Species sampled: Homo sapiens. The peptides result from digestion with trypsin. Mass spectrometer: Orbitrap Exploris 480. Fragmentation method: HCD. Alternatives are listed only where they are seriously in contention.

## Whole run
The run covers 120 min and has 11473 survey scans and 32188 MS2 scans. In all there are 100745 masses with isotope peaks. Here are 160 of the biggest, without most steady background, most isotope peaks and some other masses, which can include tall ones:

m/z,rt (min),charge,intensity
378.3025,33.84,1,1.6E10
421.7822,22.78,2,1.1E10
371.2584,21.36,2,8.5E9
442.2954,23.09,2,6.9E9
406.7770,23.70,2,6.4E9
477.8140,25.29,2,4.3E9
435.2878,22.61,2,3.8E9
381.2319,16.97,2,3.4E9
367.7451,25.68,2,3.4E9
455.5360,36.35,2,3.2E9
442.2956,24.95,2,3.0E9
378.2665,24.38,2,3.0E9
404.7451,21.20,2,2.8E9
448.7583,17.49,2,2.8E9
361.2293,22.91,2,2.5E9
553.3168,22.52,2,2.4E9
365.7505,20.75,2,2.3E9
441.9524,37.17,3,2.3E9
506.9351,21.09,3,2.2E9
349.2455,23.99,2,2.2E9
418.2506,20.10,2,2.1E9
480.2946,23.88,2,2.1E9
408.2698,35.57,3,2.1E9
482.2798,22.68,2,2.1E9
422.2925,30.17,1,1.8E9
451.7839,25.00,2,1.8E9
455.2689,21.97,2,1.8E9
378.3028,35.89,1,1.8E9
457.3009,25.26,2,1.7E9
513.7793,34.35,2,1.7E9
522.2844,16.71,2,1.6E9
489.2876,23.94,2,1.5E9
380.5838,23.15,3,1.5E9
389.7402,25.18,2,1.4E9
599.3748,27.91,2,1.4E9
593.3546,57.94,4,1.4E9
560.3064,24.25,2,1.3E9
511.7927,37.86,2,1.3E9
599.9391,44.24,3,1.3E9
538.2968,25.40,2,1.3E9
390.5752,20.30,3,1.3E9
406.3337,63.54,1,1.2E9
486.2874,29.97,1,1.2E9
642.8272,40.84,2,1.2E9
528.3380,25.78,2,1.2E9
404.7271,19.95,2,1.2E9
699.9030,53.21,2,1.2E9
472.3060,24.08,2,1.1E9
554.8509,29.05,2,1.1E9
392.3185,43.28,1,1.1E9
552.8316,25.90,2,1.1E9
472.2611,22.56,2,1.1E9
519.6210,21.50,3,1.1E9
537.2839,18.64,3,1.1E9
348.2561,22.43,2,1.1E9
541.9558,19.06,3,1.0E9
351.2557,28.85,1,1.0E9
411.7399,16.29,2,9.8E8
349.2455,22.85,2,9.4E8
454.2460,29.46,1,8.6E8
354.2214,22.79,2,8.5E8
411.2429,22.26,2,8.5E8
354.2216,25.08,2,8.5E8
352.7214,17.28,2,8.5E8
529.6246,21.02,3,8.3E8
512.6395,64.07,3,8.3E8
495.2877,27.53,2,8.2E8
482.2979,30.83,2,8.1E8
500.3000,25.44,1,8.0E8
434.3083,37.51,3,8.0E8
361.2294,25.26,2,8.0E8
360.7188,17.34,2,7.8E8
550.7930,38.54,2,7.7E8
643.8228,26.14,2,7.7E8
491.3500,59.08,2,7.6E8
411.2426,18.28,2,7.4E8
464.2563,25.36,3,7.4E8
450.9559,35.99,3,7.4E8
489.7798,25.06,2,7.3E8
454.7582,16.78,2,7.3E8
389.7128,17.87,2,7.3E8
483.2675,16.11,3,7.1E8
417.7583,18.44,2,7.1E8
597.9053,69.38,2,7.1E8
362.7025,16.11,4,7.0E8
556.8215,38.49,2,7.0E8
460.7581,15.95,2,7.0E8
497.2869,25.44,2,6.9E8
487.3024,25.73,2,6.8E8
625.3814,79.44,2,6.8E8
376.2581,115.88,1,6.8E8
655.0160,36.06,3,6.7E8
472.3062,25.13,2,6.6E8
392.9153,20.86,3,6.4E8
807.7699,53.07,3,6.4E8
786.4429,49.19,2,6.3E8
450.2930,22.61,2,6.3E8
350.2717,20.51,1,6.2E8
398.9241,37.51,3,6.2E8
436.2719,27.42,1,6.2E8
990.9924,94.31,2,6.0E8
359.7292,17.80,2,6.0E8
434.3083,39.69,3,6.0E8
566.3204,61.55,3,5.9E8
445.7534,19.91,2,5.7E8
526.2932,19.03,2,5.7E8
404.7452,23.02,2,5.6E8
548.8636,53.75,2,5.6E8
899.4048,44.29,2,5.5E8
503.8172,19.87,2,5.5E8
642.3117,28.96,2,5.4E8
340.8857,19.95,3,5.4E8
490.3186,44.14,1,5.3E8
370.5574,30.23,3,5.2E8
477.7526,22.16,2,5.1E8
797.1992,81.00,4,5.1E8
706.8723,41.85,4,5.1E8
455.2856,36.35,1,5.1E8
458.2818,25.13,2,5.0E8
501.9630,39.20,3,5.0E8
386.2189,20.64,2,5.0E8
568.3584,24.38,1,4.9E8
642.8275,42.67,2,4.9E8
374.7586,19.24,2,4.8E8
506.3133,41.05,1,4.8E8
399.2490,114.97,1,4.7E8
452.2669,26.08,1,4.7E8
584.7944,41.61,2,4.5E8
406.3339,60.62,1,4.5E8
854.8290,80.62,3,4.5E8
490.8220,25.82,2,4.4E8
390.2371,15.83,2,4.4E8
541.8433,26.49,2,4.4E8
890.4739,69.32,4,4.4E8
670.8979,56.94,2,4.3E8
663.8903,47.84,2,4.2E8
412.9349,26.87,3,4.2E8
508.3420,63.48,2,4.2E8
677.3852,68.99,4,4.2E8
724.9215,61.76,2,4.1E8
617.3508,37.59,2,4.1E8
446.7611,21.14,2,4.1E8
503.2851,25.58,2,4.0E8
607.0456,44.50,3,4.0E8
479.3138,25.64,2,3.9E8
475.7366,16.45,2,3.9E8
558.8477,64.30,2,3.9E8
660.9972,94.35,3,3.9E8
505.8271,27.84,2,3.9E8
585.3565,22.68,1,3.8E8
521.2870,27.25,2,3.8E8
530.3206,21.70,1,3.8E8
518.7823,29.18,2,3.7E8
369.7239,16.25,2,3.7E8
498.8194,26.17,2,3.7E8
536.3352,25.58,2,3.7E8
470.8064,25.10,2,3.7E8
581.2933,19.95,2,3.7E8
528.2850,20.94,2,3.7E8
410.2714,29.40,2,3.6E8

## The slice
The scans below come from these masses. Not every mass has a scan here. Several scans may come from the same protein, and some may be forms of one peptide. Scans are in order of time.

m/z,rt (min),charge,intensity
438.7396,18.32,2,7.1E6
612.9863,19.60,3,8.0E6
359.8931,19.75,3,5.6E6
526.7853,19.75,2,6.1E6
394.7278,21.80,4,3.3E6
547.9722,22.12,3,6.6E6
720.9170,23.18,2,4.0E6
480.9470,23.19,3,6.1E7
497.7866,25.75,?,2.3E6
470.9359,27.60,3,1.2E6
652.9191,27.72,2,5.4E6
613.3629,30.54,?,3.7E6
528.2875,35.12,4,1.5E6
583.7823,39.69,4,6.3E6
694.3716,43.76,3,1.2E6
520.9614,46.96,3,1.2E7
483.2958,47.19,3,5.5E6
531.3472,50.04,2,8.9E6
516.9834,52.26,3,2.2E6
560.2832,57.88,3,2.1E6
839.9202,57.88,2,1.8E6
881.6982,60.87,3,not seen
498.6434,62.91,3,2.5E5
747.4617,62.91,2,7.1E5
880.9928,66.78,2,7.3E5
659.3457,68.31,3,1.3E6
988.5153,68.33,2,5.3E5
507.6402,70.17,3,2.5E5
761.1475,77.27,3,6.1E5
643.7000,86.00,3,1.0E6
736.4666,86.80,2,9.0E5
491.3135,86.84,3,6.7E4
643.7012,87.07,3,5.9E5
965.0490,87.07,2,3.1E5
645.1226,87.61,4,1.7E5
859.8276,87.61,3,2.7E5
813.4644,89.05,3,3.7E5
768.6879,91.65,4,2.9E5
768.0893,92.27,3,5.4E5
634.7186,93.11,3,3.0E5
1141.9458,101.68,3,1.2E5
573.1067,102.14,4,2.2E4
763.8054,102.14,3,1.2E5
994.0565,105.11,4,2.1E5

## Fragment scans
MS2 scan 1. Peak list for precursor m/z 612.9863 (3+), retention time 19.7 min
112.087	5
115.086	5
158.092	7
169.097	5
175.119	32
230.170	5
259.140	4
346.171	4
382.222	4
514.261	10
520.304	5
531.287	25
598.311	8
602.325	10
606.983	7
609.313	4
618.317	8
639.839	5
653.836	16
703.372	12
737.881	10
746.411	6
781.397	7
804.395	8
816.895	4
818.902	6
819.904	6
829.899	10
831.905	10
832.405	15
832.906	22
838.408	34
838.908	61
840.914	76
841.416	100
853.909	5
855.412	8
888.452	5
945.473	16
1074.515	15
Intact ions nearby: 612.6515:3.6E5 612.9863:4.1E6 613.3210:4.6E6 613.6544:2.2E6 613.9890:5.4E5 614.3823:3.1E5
Assignment: [+304.2071]-GGTSREGGQTAPASTR [confident, 99%]
Peaks accounted for:
y1 175.119
y5 531.287
b11 2+ 653.836
y10 945.473
y11 1074.515
y7 703.372
y6 602.325
b13 2+ 737.881
y5-NH3 514.261
b10 2+ 618.317
parent-H2O 3+ 606.983
y1-NH3 158.092
b14 2+ 781.397
b5-NH3 746.411
imm(R-NH3) 112.087
y9 888.452
b3 520.304
y2-NH3 259.140
y3-NH3 346.171
b5 2+ 382.222
b10-H2O 2+ 609.313

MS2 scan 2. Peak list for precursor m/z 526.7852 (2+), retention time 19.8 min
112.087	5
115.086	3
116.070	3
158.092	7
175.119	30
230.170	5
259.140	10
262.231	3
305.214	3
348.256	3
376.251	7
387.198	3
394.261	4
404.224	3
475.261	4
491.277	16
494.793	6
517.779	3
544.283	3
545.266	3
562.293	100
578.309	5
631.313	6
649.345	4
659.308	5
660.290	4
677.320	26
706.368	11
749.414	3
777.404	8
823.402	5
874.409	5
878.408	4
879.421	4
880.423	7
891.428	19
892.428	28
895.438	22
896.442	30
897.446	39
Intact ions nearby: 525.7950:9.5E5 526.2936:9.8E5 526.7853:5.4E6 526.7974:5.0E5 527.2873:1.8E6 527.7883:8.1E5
Assignment: [+304.2071]-AN[+0.9840]SAGATR [confident, 99%]
Peaks accounted for:
y6 562.293
y1 175.119
y7 677.320
b2 491.277
b5 706.368
y2-NH3 259.140
b6 777.404
y1-NH3 158.092
b1 376.251
b3 578.309
y7-H2O 659.308
imm(R-NH3) 112.087
y7-NH3 660.290
y5 475.261
b4 649.345
y4-NH3 387.198
parent-H2O 2+ 517.779
cleaved tag 305.214
a1 348.256
y6-H2O 544.283
y4 404.224
a6 749.414
y6-NH3 545.266

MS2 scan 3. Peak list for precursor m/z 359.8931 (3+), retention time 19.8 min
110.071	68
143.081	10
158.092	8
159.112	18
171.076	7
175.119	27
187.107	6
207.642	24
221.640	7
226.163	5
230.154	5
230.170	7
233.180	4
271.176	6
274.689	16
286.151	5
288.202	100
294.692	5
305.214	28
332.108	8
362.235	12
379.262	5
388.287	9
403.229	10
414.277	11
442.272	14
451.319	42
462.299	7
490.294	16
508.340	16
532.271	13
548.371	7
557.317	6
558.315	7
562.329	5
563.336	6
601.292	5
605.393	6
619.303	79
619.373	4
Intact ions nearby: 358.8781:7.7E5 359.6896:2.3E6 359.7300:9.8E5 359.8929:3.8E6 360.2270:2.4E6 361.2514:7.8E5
Assignment: SRVVQGK[+304.2071] [unlikely, 35%]
Peaks accounted for:
y1 451.319
cleaved tag 305.214
y2 508.340
b4 442.272
b4 2+ 221.640
y1 2+ 226.163
y3-NH3 619.373

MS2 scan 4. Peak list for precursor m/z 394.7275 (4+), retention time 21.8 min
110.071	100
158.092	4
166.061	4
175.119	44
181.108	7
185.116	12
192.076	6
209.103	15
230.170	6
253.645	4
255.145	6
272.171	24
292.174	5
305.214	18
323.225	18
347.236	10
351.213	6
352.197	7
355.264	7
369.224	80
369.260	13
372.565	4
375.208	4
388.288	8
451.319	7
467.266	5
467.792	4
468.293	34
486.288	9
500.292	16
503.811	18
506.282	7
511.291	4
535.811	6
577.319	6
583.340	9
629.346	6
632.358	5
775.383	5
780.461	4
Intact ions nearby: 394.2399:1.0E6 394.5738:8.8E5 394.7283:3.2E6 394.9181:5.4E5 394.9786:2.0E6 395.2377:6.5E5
Assignment: [+304.2071]-K[+304.2071]M[+15.9949]DAHPPR [confident, 99%]
Peaks accounted for:
imm(H) 110.071
y3 369.224
y1 175.119
y2 272.171
cleaved tag 305.214
b3 2+ 500.292
internal AH 209.103
b1 2+ 369.260
y3 2+ 185.116
internal AH-CO 181.108
y4 506.282
y3-NH3 352.197
y3-H2O 351.213
b4 2+ 535.811
y5 577.319
y2-NH3 255.145
y7-CH4SO 775.383
y4 2+ 253.645
y1-NH3 158.092

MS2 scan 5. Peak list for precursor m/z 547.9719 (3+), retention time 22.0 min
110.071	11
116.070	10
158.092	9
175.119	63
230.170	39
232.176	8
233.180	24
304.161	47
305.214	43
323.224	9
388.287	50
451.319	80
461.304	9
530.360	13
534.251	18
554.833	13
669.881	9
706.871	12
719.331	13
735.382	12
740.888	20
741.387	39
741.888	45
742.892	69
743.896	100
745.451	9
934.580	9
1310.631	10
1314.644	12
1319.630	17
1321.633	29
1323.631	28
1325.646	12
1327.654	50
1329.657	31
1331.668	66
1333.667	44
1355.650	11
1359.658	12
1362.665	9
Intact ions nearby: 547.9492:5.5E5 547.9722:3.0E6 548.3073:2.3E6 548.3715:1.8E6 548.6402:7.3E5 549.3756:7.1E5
Assignment: [+304.2071]-GK[+304.2071]Q[+0.9840]ANTEER [probable, 95%]
Peaks accounted for:
y1 175.119
y2 304.161
cleaved tag 305.214
y4 534.251
y6 719.331
b5 2+ 554.833
y1-NH3 158.092
b7 2+ 669.881

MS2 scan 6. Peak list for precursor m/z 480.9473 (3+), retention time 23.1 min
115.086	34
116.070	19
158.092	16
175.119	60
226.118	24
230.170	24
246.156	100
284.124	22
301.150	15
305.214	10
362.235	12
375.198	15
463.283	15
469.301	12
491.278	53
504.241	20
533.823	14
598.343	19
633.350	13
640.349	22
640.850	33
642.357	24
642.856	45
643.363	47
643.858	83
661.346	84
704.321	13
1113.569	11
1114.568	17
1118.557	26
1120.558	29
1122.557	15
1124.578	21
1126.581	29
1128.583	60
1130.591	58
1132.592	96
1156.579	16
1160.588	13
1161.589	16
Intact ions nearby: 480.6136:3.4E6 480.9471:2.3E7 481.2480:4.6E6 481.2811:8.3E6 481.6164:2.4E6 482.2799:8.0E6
Assignment: [+304.2071]-K[+304.2071]AEEEAR [confident, 99%]
Peaks accounted for:
y2 246.156
y1 175.119
y4 504.241
b5 2+ 598.343
y1-NH3 158.092
y3 375.198
b4 2+ 533.823
y6 704.321
b3 2+ 469.301
cleaved tag 305.214

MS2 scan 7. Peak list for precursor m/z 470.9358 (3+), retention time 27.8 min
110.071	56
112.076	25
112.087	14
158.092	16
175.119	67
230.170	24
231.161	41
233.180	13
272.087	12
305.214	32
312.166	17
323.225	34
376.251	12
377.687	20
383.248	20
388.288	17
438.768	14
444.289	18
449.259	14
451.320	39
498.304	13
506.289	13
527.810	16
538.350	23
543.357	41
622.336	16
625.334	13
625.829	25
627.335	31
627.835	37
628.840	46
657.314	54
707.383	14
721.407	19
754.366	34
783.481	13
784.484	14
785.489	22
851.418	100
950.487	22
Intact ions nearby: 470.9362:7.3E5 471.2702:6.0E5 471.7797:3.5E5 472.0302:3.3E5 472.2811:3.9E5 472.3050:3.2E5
Assignment: [+304.2071]-RVPPPC[+57.0215]APGR [confident, 99%]
Peaks accounted for:
y8 851.418
y1 175.119
y6 657.314
b2-NH3 543.357
b1 2+ 231.161
y7 754.366
cleaved tag 305.214
y9 950.487
y7 2+ 377.687
y3-NH3 312.166
y1-NH3 158.092
imm(R-NH3) 112.087
b6 2+ 506.289

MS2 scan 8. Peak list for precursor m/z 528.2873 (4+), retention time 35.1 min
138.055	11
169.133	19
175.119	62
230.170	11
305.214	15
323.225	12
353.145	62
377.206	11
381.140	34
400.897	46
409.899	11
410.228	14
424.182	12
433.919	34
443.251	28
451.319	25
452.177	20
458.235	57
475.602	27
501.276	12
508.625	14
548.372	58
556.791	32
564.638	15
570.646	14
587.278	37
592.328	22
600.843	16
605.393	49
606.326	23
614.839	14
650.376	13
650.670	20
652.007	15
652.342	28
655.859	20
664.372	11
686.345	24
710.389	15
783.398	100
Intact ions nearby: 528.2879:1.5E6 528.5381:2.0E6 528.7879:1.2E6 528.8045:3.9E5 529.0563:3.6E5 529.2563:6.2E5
Assignment: [+304.2071]-DRDGRPQVVPVEGPER [confident, 99%]
Peaks accounted for:
y7 783.398
y1 175.119
y4 458.235
y5 587.278
b7-NH3 2+ 556.791
b9 3+ 443.251
b10 3+ 475.602
y6 686.345
b8-NH3 2+ 606.326
b9-NH3 2+ 655.859
y13 2+ 710.389
cleaved tag 305.214
b11 3+ 508.625
b8 3+ 410.228
b13 3+ 570.646
b8 2+ 614.839
b6 2+ 501.276
b7 3+ 377.206
b9 2+ 664.372

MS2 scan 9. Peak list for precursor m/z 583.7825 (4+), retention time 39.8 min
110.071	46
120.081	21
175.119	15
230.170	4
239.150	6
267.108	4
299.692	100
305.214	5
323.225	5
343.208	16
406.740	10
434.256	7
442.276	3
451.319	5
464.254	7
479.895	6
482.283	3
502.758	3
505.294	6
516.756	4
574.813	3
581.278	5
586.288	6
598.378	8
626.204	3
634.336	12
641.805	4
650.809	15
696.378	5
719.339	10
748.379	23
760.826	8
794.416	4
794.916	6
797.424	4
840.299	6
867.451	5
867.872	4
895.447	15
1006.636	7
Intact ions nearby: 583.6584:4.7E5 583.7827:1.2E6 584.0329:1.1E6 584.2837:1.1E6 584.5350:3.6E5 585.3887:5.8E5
Assignment: [+304.2071]-EAENFHEEDDVDVRPAR [confident, 99%]
Peaks accounted for:
y5 2+ 299.692
imm(H) 110.071
b4 748.379
imm(F) 120.081
y3 343.208
y11 2+ 650.809
b5 895.447
y1 175.119
b3 634.336
y12 2+ 719.339
y7 2+ 406.740
b10 2+ 760.826
y5 598.378
b1 434.256
y8 2+ 464.254
b2 505.294
y10 2+ 586.288
y12 3+ 479.895
a5 867.451
cleaved tag 305.214
b7 2+ 581.278
y6-NH3 696.378
b6 2+ 516.756
y11-H2O 2+ 641.805
b12 2+ 867.872
internal HE 267.108
y4-NH3 482.283

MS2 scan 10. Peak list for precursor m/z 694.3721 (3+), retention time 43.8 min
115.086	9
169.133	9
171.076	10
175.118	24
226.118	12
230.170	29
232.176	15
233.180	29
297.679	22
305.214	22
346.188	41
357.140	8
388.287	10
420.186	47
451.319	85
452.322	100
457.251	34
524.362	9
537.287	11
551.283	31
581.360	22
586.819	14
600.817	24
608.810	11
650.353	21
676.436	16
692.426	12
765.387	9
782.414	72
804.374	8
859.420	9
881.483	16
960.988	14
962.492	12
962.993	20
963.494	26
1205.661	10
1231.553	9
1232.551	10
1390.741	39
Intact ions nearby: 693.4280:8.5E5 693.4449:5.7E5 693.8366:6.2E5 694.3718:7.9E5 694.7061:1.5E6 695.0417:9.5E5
Assignment: [+304.2071]-DRDGQPQVVPVEGPQR [probable, 90%]
Peaks accounted for:
y7 782.414
b3 2+ 346.188
y13 1390.741
y4 457.251
b7 2+ 551.283
y1 175.118
b8 2+ 600.817
cleaved tag 305.214
b9 2+ 650.353
y8 881.483
y11 1205.661
b5-NH3 859.420
y7-NH3 765.387

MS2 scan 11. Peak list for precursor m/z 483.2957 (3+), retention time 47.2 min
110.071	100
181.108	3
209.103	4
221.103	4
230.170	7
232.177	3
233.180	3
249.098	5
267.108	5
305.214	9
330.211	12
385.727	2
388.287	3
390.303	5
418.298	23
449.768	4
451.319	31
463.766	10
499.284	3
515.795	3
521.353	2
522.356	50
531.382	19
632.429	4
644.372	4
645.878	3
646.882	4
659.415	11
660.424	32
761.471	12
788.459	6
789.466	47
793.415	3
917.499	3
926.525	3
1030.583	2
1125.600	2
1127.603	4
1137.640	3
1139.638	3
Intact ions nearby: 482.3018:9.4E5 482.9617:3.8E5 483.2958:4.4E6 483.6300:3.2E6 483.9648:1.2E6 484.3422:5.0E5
Assignment: [+304.2071]-LLEEHAK[+304.2071] [confident, 99%]
Peaks accounted for:
imm(H) 110.071
y2 522.356
b4 789.466
b3 660.424
y1 451.319
b1 418.298
b2 531.382
y3 2+ 330.211
a4 761.471
y3 659.415
b5 2+ 463.766
cleaved tag 305.214
y4 788.459
a1 390.303
internal EH 267.108
internal EH-H2O 249.098
internal HA 209.103
a3 632.429
y5 917.499
b5 926.525
b6 2+ 499.284
internal HA-CO 181.108
y6 2+ 515.795
y6 1030.583
y4-H2O 2+ 385.727

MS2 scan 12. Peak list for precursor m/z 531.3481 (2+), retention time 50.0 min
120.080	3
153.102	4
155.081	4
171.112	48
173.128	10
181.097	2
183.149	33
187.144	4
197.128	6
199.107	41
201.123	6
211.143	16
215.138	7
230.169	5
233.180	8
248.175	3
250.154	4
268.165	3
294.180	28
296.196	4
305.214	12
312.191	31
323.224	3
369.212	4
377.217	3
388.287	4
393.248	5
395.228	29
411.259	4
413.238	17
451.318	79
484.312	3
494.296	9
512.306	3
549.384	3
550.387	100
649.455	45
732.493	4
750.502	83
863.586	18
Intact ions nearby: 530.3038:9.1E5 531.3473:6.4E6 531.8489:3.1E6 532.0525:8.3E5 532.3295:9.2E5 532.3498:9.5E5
Assignment: TPITVVK[+304.2071] [confident, 98%]
Peaks accounted for:
y2 550.387
y4 750.502
y1 451.318
a2 171.112
y3 649.455
b2 199.107
internal PI-CO 183.149
b3 312.191
b4-H2O 395.228
b3-H2O 294.180
y5 863.586
b4 413.238
internal PI 211.143
cleaved tag 305.214
internal TV-CO 173.128
b5-H2O 494.296
internal IT 215.138
internal TV 201.123
internal IT-H2O 197.128
internal IT-CO 187.144
internal PITV 411.259
y4-H2O 732.493
a5 484.312
b5 512.306
b2-H2O 181.097

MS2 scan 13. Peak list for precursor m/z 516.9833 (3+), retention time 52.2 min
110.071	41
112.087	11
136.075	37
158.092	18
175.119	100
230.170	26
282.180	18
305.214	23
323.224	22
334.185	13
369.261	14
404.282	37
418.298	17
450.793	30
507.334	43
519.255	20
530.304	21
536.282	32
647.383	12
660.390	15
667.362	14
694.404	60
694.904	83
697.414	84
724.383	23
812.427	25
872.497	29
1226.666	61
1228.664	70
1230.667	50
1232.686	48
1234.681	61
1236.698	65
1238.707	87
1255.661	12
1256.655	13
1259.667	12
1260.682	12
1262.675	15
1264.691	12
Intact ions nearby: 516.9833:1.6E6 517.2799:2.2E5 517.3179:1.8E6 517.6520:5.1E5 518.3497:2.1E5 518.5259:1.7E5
Assignment: [+304.2071]-K[+304.2071]YLPTYR [probable, 90%]
Peaks accounted for:
y1 175.119
b3 2+ 507.334
imm(Y) 136.075
y4 536.282
b2 2+ 450.793
y6 812.427
cleaved tag 305.214
y4-NH3 519.255
y1-NH3 158.092
b1 2+ 369.261
imm(R-NH3) 112.087

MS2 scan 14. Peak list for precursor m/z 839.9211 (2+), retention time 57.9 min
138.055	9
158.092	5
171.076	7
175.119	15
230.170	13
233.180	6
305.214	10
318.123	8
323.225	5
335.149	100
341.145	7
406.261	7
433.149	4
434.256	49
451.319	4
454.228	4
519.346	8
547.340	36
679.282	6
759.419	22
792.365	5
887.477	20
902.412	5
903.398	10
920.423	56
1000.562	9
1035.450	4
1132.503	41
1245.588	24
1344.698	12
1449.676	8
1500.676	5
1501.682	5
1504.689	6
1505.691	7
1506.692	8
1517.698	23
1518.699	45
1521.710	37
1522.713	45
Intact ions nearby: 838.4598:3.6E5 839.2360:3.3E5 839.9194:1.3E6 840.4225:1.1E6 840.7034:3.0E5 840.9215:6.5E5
Assignment: [+304.2071]-ELPDQITQDC[+57.0215]R [confident, 99%]
Peaks accounted for:
y2 335.149
y7 920.423
b1 434.256
y9 1132.503
b2 547.340
y10 1245.588
b4 759.419
b5 887.477
y1 175.119
b9 1344.698
y7-NH3 903.398
cleaved tag 305.214
b6 1000.562
y2-NH3 318.123
a2 519.346
a1 406.261
internal PDQ 341.145
y5 679.282
y7-H2O 902.412
y1-NH3 158.092
y6 792.365
y3-NH3 433.149
internal LPDQ 454.228
y8 1035.450

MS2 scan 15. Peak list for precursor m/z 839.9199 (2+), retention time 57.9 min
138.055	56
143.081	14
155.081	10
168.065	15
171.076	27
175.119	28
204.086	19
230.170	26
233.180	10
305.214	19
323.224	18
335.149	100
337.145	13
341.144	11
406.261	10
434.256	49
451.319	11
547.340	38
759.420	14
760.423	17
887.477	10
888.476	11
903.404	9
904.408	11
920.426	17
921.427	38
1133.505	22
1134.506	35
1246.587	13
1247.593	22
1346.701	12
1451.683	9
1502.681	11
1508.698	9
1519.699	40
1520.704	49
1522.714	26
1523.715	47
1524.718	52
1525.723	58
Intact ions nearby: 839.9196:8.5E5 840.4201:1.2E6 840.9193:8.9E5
The same precursor as scan 14 and at about the same time. Recurring here: that scan's b1, b2, b4, b5, y1, y2 and y7.
Assignment: [+304.2071]-ELPDQITQDC[+57.0215]R [confident, 99%]
Peaks accounted for:
y2 335.149
b1 434.256
b2 547.340
y1 175.119
cleaved tag 305.214
y7 920.426
b4 759.420
internal PDQ 341.144
b5 iso1 888.476
b5 887.477
a1 406.261
y7-NH3 903.404

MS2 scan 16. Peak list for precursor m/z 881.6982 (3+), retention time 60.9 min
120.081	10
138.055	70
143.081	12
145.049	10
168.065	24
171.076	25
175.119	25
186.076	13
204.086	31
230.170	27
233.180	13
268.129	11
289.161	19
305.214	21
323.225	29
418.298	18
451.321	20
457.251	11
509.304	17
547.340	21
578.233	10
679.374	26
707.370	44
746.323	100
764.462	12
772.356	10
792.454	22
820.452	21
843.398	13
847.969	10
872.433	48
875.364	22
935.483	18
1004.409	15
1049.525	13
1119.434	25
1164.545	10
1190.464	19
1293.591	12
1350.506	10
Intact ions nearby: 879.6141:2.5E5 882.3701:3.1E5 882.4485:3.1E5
Assignment: [+304.2071]-LEC[+57.0215]IDNDEC[+57.0215]ADEEPAC[+57.0215]EGGR [confident, 99%]
Peaks accounted for:
y7 746.323
b3 707.370
a3 679.374
y1 175.119
y10 1119.434
a4 792.454
y8 875.364
b4 820.452
b2 547.340
cleaved tag 305.214
y11 1190.464
y3 289.161
b5 935.483
b1 418.298
y9 1004.409
b6 1049.525
b8 1293.591
b7 1164.545
y5 578.233
y12 1350.506

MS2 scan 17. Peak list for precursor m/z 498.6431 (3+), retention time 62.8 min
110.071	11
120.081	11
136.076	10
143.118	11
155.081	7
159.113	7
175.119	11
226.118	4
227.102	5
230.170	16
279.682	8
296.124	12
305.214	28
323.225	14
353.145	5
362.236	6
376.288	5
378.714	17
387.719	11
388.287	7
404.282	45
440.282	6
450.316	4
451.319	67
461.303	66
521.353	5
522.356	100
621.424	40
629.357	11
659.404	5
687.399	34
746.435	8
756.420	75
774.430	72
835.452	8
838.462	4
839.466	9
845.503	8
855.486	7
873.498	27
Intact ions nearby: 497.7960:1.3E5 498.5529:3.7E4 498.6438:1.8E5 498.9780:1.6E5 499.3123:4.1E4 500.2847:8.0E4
Assignment: [+304.2071]-VGPESVVAK[+304.2071] [confident, 99%]
Peaks accounted for:
y2 522.356
b5-H2O 756.420
b5 774.430
y1 451.319
b2 461.303
b1 404.282
y3 621.424
b4 687.399
cleaved tag 305.214
b6 873.498
a6 845.503
a5 746.435
b6-H2O 855.486
internal GP 155.081
a4 659.404
a1 376.288
internal PE 227.102

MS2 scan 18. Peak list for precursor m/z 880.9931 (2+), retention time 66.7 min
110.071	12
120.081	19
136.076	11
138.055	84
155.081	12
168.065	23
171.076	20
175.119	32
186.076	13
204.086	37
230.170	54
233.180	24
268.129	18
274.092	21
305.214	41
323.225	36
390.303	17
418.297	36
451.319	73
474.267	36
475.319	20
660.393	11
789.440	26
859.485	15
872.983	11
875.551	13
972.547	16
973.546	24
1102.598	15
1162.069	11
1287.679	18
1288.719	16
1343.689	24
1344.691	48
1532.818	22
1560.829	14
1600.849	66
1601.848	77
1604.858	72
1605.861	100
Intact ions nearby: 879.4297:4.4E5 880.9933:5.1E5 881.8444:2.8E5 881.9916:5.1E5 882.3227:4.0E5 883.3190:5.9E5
Assignment: [+304.2071]-LGGQEVATLNPTTR [probable, 90%]
Peaks accounted for:
cleaved tag 305.214
y4 474.267
b1 418.297
y1 175.119
b5 789.440
y13 1343.689
b2 475.319
a1 390.303
y9 972.547
b4 660.393

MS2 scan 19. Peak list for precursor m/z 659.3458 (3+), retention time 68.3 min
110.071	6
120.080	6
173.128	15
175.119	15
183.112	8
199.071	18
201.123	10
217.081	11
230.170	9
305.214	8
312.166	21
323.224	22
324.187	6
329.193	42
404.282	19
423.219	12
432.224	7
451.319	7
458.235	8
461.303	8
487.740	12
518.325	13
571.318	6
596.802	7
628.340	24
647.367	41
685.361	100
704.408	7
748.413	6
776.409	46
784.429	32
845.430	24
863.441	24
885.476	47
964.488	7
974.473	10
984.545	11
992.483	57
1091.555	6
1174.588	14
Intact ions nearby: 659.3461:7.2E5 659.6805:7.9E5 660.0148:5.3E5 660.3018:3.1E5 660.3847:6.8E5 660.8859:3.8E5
Assignment: [+304.2071]-VGGEESEVTVGGLEPGR [confident, 99%]
Peaks accounted for:
y7 685.361
b7 992.483
y9 885.476
b5 776.409
y3 329.193
b4 647.367
y8 784.429
b6-H2O 845.430
b6 863.441
y6 628.340
y3-NH3 312.166
b1 404.282
internal ES-H2O 199.071
internal VT-CO 173.128
y1 175.119
b9-H2O 1174.588
b3 518.325
internal ES 217.081
y10 984.545
internal VT 201.123
b7-H2O 974.473
y4 458.235
internal VT-H2O 183.112
b2 461.303
cleaved tag 305.214
a7 964.488
y5 571.318
b8 1091.555
a5 748.413

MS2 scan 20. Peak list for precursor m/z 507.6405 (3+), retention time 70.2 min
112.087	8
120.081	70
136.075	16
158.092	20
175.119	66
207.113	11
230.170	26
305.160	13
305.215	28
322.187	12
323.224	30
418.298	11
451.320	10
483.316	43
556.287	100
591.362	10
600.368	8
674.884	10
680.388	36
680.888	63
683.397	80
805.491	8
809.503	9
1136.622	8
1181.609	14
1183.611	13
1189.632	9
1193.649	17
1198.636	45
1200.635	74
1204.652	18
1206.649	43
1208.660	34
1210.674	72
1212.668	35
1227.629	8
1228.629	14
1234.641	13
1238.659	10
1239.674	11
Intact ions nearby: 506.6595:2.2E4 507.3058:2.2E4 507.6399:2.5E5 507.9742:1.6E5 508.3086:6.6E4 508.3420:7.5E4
Assignment: [+304.2071]-LK[+304.2071]DFSFR [probable, 95%]
Peaks accounted for:
y4 556.287
imm(F) 120.081
y1 175.119
b3 2+ 483.316
cleaved tag 305.215
y1-NH3 158.092
y2-NH3 305.160
y2 322.187
b1 418.298
b5-H2O 2+ 591.362
imm(R-NH3) 112.087
b5 2+ 600.368

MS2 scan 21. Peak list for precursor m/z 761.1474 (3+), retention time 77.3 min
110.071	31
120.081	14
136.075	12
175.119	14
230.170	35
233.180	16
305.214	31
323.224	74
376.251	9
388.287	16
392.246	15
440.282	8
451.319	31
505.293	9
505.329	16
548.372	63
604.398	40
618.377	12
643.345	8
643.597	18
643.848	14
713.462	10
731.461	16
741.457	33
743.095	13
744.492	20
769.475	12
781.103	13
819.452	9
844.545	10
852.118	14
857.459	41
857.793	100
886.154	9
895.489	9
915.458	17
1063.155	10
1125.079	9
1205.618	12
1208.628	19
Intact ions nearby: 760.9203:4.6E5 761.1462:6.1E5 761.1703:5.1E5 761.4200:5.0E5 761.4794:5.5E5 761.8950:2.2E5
Assignment: [+304.2071]-AEILLSSSK[+304.2071]PVPK[+304.2071] [confident, 99%]
Peaks accounted for:
y2 548.372
y1 451.319
cleaved tag 305.214
y4 744.492
b4 731.461
b3 618.377
b9 2+ 769.475
b5 844.545
b2 505.293
b1 376.251

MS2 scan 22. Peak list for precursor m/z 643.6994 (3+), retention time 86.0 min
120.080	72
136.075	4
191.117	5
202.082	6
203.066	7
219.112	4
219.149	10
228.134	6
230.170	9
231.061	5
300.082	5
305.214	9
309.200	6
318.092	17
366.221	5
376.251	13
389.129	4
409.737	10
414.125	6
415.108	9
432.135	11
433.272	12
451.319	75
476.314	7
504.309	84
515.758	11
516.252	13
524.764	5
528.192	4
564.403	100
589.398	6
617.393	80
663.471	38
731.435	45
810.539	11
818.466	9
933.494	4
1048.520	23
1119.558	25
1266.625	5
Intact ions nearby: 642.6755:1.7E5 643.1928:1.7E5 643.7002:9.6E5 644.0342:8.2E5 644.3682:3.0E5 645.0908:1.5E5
Assignment: [+304.2071]-AGALNSN[+0.9840]DAFVLK[+304.2071] [confident, 98%]
Peaks accounted for:
y2 564.403
b3 504.309
b4 617.393
y1 451.319
imm(F) 120.080
b5 731.435
y3 663.471
b9 1119.558
b8 1048.520
internal SN[+0.9840]D 318.092
b1 376.251
b2 433.272
y4 810.539
internal NSN[+0.9840]D 432.135
cleaved tag 305.214
b6 818.466
a3 476.314
internal SN[+0.9840] 203.066
internal LN 228.134
internal NS 202.082
a4 589.398
internal SN[+0.9840]D-H2O 300.082
b10 1266.625
internal AF-CO 191.117
internal N[+0.9840]D 231.061
internal SN[+0.9840]DA 389.129
b7 933.494
internal AF 219.112

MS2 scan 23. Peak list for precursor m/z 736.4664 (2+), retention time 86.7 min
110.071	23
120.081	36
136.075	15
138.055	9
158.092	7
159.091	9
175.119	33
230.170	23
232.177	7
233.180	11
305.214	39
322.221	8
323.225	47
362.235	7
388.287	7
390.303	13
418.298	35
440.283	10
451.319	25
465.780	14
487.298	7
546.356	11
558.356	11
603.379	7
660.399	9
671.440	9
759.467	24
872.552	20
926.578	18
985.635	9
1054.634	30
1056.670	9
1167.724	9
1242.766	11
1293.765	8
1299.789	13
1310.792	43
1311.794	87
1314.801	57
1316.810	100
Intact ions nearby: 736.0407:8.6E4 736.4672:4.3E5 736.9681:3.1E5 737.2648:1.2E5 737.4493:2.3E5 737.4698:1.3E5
Assignment: [+304.2071]-LQGGVLLAQIR [confident, 99%]
Peaks accounted for:
cleaved tag 305.214
b1 418.298
y1 175.119
y10 1054.634
b5 759.467
b6 872.552
y9 926.578
a1 390.303
b2 546.356
b8 1056.670
b4 660.399
b7 985.635
y4 487.298
b3 603.379
y1-NH3 158.092

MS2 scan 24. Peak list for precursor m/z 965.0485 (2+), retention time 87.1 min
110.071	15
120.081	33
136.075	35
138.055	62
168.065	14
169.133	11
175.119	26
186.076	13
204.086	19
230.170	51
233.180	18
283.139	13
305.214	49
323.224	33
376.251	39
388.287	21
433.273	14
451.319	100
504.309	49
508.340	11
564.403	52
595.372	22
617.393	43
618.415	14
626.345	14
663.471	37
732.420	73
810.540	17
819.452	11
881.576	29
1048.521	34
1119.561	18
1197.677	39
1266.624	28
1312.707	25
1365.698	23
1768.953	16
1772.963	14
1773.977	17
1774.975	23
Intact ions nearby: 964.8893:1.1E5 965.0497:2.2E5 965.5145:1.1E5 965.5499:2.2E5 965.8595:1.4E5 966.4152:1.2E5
The same neutral mass as scan 22, in a different charge state. A modification may sit on another residue here, which would move the fragments between the two sites. The peaks in common include scan 22's b4, b8, b9, b10, y1, y2, y3 and y4.
Assignment: [+304.2071]-AGALN[+0.9840]SNDAFVLK[+304.2071] [confident, 99%]
Peaks accounted for:
y1 451.319
b5 732.420
y2 564.403
b3 504.309
cleaved tag 305.214
b4 617.393
y8 1197.677
b1 376.251
y3 663.471
b8 1048.521
imm(F) 120.081
y5 881.576
b10 1266.624
y9 1312.707
b11 1365.698
b9 1119.561
y4 810.540
b2 433.273
b6 819.452

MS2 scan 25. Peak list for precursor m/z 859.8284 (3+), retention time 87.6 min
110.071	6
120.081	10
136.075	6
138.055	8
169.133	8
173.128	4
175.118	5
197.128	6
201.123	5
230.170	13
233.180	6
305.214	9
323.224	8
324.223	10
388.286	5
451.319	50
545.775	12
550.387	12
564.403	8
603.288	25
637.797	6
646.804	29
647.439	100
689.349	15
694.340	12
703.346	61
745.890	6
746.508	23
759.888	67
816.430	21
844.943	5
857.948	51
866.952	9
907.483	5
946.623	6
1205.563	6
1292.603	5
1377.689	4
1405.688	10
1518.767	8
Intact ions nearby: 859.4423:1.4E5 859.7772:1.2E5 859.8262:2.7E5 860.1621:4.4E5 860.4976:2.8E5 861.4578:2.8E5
Assignment: [+304.2071]-RAEQEGDDSLLITVVPVK[+304.2071] [confident, 99%]
Peaks accounted for:
y3 647.439
b11 2+ 759.888
b10 2+ 703.346
b13-H2O 2+ 857.948
y1 451.319
b9 2+ 646.804
b8 2+ 603.288
y4 746.508
b12 2+ 816.430
b7 2+ 545.775
b10-H2O 2+ 694.340
y2 550.387
y3 2+ 324.223
b10 1405.688
cleaved tag 305.214
b13 2+ 866.952
internal VP-CO 169.133
b11 1518.767
internal VP 197.128
y6 946.623
b8 1205.563
b9-H2O 2+ 637.797
b14-H2O 2+ 907.483
internal SL 201.123
b9 1292.603
a10 1377.689
internal SL-CO 173.128

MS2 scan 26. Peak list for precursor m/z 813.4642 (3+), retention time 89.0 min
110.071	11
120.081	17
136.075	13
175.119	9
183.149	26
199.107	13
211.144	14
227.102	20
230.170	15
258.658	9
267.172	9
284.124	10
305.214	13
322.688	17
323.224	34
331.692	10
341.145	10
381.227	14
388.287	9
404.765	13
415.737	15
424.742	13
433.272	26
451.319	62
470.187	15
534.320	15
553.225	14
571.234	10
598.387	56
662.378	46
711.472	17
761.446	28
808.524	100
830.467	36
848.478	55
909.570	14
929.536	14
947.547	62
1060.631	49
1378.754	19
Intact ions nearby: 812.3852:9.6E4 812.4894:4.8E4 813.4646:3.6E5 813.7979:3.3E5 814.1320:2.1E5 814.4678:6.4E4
Assignment: [+304.2071]-QTQVSVLPEGGETPLFK[+304.2071] [confident, 99%]
Peaks accounted for:
y4 808.524
y1 451.319
b6 947.547
y2 598.387
b5 848.478
b7 1060.631
b3 662.378
b5-H2O 830.467
b4 761.446
b1 433.272
internal LP-CO 183.149
internal PE 227.102
y10 1378.754
y3 711.472
imm(F) 120.081
b2 534.320
internal PEGGE 470.187
b6-H2O 929.536
internal LP 211.144
y5 909.570
cleaved tag 305.214
y4 2+ 404.765
internal TP 199.107
internal PEG 284.124
internal PEGGET 571.234
internal PEGG 341.145

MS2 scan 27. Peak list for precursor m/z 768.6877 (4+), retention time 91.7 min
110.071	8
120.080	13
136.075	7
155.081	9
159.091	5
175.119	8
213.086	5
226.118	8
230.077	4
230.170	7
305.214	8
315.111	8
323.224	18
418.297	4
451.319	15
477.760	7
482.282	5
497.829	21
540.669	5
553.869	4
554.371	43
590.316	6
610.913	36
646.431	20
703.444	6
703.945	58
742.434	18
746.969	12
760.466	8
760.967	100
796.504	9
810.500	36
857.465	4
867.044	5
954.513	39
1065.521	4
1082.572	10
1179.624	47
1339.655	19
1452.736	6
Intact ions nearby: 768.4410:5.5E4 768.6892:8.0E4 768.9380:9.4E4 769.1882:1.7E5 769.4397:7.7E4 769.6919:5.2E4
Assignment: [+304.2071]-K[+304.2071]GTVLLADNVIC[+57.0215]PGAPDFLAHVR [confident, 99%]
Peaks accounted for:
b9 2+ 760.967
b8 2+ 703.945
y11 1179.624
b5 2+ 554.371
y8 954.513
b6 2+ 610.913
b10 2+ 810.500
b4 2+ 497.829
b7 2+ 646.431
y12 1339.655
y6 742.434
imm(F) 120.080
y10 1082.572
internal PG 155.081
internal C[+57.0215]PG 315.111
cleaved tag 305.214
y1 175.119
imm(H) 110.071
internal PGA 226.118
y8 2+ 477.760
y11 2+ 590.316
y13 1452.736
b11 2+ 867.044
internal PD 213.086
y4 482.282
y7 857.465
internal DN 230.077

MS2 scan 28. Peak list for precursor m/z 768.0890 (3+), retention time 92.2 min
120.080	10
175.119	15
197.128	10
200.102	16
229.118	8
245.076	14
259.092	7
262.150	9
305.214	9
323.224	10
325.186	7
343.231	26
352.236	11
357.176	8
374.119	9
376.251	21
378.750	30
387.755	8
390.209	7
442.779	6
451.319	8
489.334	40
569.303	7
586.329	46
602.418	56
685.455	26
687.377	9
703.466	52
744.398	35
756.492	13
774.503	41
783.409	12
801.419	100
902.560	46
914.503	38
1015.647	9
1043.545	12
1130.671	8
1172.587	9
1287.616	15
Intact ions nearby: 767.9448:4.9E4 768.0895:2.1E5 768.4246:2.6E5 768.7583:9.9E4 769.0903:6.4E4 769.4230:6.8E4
Assignment: [+304.2071]-AILTAQLDEELGGTPVQSR [confident, 99%]
Peaks accounted for:
y8 801.419
b3 602.418
b4 703.466
b6 902.560
y5 586.329
b5 774.503
b2 489.334
y9 914.503
y7 744.398
b4-H2O 685.455
b1 376.251
internal AQ 200.102
y1 175.119
y12 1287.616
internal DE 245.076
b5-H2O 756.492
y8-H2O 783.409
y10 1043.545
internal PV 197.128
b7 1015.647
y6 687.377
y2 262.150
cleaved tag 305.214
internal DEE 374.119
y11 1172.587
internal LD 229.118
b8 1130.671
internal QLD 357.176
internal EE 259.092
y3 390.209
y5-NH3 569.303
internal PVQ 325.186

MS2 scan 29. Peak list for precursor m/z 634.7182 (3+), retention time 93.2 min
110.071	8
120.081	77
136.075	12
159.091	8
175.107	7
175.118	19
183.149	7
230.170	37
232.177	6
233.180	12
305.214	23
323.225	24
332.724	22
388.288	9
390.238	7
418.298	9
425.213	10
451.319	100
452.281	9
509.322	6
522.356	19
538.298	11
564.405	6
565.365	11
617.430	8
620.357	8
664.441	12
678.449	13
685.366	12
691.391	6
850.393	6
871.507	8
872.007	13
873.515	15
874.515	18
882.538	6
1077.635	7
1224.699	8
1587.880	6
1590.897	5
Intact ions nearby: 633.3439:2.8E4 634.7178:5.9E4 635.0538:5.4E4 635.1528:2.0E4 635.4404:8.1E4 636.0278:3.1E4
Assignment: [+304.2071]-FLLFGIQDGK[+304.2071]R [confident, 99%]
Peaks accounted for:
imm(F) 120.081
cleaved tag 305.214
y3 2+ 332.724
y1 175.118
b3 678.449
y3 664.441
b2 565.365
b1 452.281
y8 1224.699
y4 2+ 390.238
y7 1077.635
b5 882.538

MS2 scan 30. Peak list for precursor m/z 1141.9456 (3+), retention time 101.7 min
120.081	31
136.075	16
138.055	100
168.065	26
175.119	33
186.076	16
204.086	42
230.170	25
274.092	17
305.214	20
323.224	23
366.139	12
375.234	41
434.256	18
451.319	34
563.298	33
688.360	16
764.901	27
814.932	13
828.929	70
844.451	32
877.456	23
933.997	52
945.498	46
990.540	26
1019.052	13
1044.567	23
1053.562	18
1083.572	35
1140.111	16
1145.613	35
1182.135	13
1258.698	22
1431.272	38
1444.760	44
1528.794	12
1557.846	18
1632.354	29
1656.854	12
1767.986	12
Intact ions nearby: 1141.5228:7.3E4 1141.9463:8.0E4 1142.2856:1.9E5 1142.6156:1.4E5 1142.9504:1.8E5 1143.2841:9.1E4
Assignment: [+304.2071]-EEPPRPEFLEQPLLGELTVTGVTPDSLR [confident, 99%]
Peaks accounted for:
b11 2+ 828.929
b13 2+ 933.997
y9 945.498
y14 1444.760
y3 375.234
y26 2+ 1431.272
y11 1145.613
b16 2+ 1083.572
b2 563.298
y1 175.119
y8 844.451
imm(F) 120.081
b10 2+ 764.901
b14 2+ 990.540
y10 1044.567
b12 2+ 877.456
y12 1258.698
cleaved tag 305.214
y15 1557.846
b1 434.256
b17 2+ 1140.111
y6 688.360
b15 2+ 1019.052
b10 1528.794
y17 1767.986
b11 1656.854

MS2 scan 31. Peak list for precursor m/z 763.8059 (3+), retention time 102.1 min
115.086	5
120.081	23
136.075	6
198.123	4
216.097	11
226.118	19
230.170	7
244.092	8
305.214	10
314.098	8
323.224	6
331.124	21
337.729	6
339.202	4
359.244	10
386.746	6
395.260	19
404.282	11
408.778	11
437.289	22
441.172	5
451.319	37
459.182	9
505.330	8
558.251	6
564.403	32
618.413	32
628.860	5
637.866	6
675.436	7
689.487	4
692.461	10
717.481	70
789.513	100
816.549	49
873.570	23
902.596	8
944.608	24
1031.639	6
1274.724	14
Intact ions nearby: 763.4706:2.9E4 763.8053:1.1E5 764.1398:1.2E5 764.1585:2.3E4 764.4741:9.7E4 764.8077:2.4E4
Assignment: [+304.2071]-VTLVVGASQDIIPQLK[+304.2071] [confident, 99%]
Peaks accounted for:
y4 789.513
b4 717.481
b5 816.549
y1 451.319
y2 564.403
b3 618.413
b7 944.608
b6 873.570
internal SQD 331.124
y4 2+ 395.260
internal PQ 226.118
b10 1274.724
internal SQ 216.097
b1 404.282
y3 692.461
cleaved tag 305.214
y5 902.596
internal QD 244.092
b2 505.330
y3-NH3 675.436
y4-NH3 2+ 386.746
b8 1031.639
internal IPQ 339.202
internal PQ-CO 198.123
a4 689.487

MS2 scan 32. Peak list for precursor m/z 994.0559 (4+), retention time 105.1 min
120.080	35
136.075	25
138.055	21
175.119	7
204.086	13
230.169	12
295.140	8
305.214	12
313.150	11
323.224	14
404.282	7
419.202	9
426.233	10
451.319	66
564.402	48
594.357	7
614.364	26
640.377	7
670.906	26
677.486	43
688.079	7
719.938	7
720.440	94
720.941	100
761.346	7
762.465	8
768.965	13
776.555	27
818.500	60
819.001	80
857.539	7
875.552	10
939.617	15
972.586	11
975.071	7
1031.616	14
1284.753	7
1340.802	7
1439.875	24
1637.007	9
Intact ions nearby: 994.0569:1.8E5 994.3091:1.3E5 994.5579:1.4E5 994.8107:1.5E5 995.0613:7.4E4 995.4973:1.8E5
Assignment: [+304.2071]-VEK[+304.2071]FDLVPVPTNLYGDFFTGDAYVILK[+304.2071] [probable, 90%]
Peaks accounted for:
b7 2+ iso1 720.941
b7 2+ 720.440
b9 2+ iso1 819.001
y1 451.319
b9 2+ 818.500
y2 564.402
y3 677.486
imm(F) 120.080
y4 776.555
b5 2+ 614.364
b6 2+ 670.906
imm(Y) 136.075
b7 1439.875
y5 939.617
b8 2+ 768.965
cleaved tag 305.214
internal PTN 313.150
internal PTNL 426.233
internal PTN-H2O 295.140
b1 404.282
b6 1340.802

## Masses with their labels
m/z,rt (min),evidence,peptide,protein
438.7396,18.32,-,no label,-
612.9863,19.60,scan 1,[+304.2071]-GGTSREGGQTAPASTR,GSN
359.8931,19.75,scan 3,SRVVQGK[+304.2071] (only a guess),"GSN, if the peptide is right"
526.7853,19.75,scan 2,[+304.2071]-AN[+0.9840]SAGATR,GSN
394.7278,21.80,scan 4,[+304.2071]-K[+304.2071]M[+15.9949]DAHPPR,GSN
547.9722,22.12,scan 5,[+304.2071]-GK[+304.2071]Q[+0.9840]ANTEER,GSN
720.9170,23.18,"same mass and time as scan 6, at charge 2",[+304.2071]-K[+304.2071]AEEEAR,NEXN
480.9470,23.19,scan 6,[+304.2071]-K[+304.2071]AEEEAR,NEXN
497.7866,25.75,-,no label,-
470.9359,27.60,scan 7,[+304.2071]-RVPPPC[+57.0215]APGR,LTBP4
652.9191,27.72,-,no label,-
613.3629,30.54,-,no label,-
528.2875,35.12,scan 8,[+304.2071]-DRDGRPQVVPVEGPER,TNXB
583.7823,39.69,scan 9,[+304.2071]-EAENFHEEDDVDVRPAR,NEXN
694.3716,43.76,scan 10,[+304.2071]-DRDGQPQVVPVEGPQR,TNXB
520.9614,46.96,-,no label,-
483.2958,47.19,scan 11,[+304.2071]-LLEEHAK[+304.2071],BCAP31
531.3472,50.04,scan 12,TPITVVK[+304.2071],GSN
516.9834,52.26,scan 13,[+304.2071]-K[+304.2071]YLPTYR,MPO
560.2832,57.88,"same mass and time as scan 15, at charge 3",[+304.2071]-ELPDQITQDC[+57.0215]R,STAB1
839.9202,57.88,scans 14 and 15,[+304.2071]-ELPDQITQDC[+57.0215]R,STAB1
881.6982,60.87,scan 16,[+304.2071]-LEC[+57.0215]IDNDEC[+57.0215]ADEEPAC[+57.0215]EGGR,LTBP4
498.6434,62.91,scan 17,[+304.2071]-VGPESVVAK[+304.2071],TNXB
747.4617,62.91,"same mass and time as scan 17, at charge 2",[+304.2071]-VGPESVVAK[+304.2071],TNXB
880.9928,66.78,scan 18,[+304.2071]-LGGQEVATLNPTTR,STAB1
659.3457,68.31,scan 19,[+304.2071]-VGGEESEVTVGGLEPGR,TNXB
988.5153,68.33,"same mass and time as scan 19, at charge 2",[+304.2071]-VGGEESEVTVGGLEPGR,TNXB
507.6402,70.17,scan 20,[+304.2071]-LK[+304.2071]DFSFR,ACP2
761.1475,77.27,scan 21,[+304.2071]-AEILLSSSK[+304.2071]PVPK[+304.2071],NEXN
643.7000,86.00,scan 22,[+304.2071]-AGALNSN[+0.9840]DAFVLK[+304.2071],GSN
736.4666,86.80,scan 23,[+304.2071]-LQGGVLLAQIR,ACP2
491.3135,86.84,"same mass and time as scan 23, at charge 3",[+304.2071]-LQGGVLLAQIR,ACP2
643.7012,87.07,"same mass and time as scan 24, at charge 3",[+304.2071]-AGALN[+0.9840]SNDAFVLK[+304.2071],GSN
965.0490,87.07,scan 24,[+304.2071]-AGALN[+0.9840]SNDAFVLK[+304.2071],GSN
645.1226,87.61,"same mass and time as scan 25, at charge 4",[+304.2071]-RAEQEGDDSLLITVVPVK[+304.2071],a variant or close relative of NEXN
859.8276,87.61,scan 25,[+304.2071]-RAEQEGDDSLLITVVPVK[+304.2071],a variant or close relative of NEXN
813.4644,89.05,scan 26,[+304.2071]-QTQVSVLPEGGETPLFK[+304.2071],GSN
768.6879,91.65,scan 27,[+304.2071]-K[+304.2071]GTVLLADNVIC[+57.0215]PGAPDFLAHVR,COMT
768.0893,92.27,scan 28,[+304.2071]-AILTAQLDEELGGTPVQSR,GSN
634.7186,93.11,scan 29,[+304.2071]-FLLFGIQDGK[+304.2071]R,TNXB
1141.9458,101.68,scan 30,[+304.2071]-EEPPRPEFLEQPLLGELTVTGVTPDSLR,TNXB
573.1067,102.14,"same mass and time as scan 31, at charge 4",[+304.2071]-VTLVVGASQDIIPQLK[+304.2071],COMT
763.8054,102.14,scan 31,[+304.2071]-VTLVVGASQDIIPQLK[+304.2071],COMT
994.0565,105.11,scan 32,[+304.2071]-VEK[+304.2071]FDLVPVPTNLYGDFFTGDAYVILK[+304.2071],GSN

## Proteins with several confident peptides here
- Scans 1, 2, 4, 5, 12, 22, 24, 26, 28 and 32: 9 peptides of Gelsolin (GSN, P06396). These scans cover residues 73-99, 347-355, 374-390, 507-525, 549-564, 570-577, 585-597, 661-668 and 742-748 of its 782 residues. Scan 3 may belong here too.
- Scans 6, 9, 21 and 25: 4 peptides of Nexilin (NEXN, Q0ZGT2) or of its close relatives.
- Scans 7 and 16: 2 peptides of Latent-transforming growth factor beta-binding protein 4 (LTBP4, Q8N2S1). These scans cover residues 593-602 and 1292-1311 of its 1624 residues.
- Scans 8, 10, 17, 19, 29 and 30: 6 peptides of Tenascin-X (TNXB, P22105). These scans cover residues 1098-1113, 1195-1210, 1251-1278, 1338-1346, 1643-1653 and 2141-2157 of its 4244 residues.
- Scans 14, 15 and 18: 2 peptides of Stabilin-1 (STAB1, Q9NY15). These scans cover residues 62-72 and 1069-1082 of its 2570 residues.
- Scans 20 and 23: 2 peptides of Lysosomal acid phosphatase (ACP2, P11117). These scans cover residues 235-241 and 255-265 of its 423 residues.
- Scans 27 and 31: 2 peptides of Catechol O-methyltransferase (COMT, P21964). These scans cover residues 162-177 and 212-234 of its 271 residues.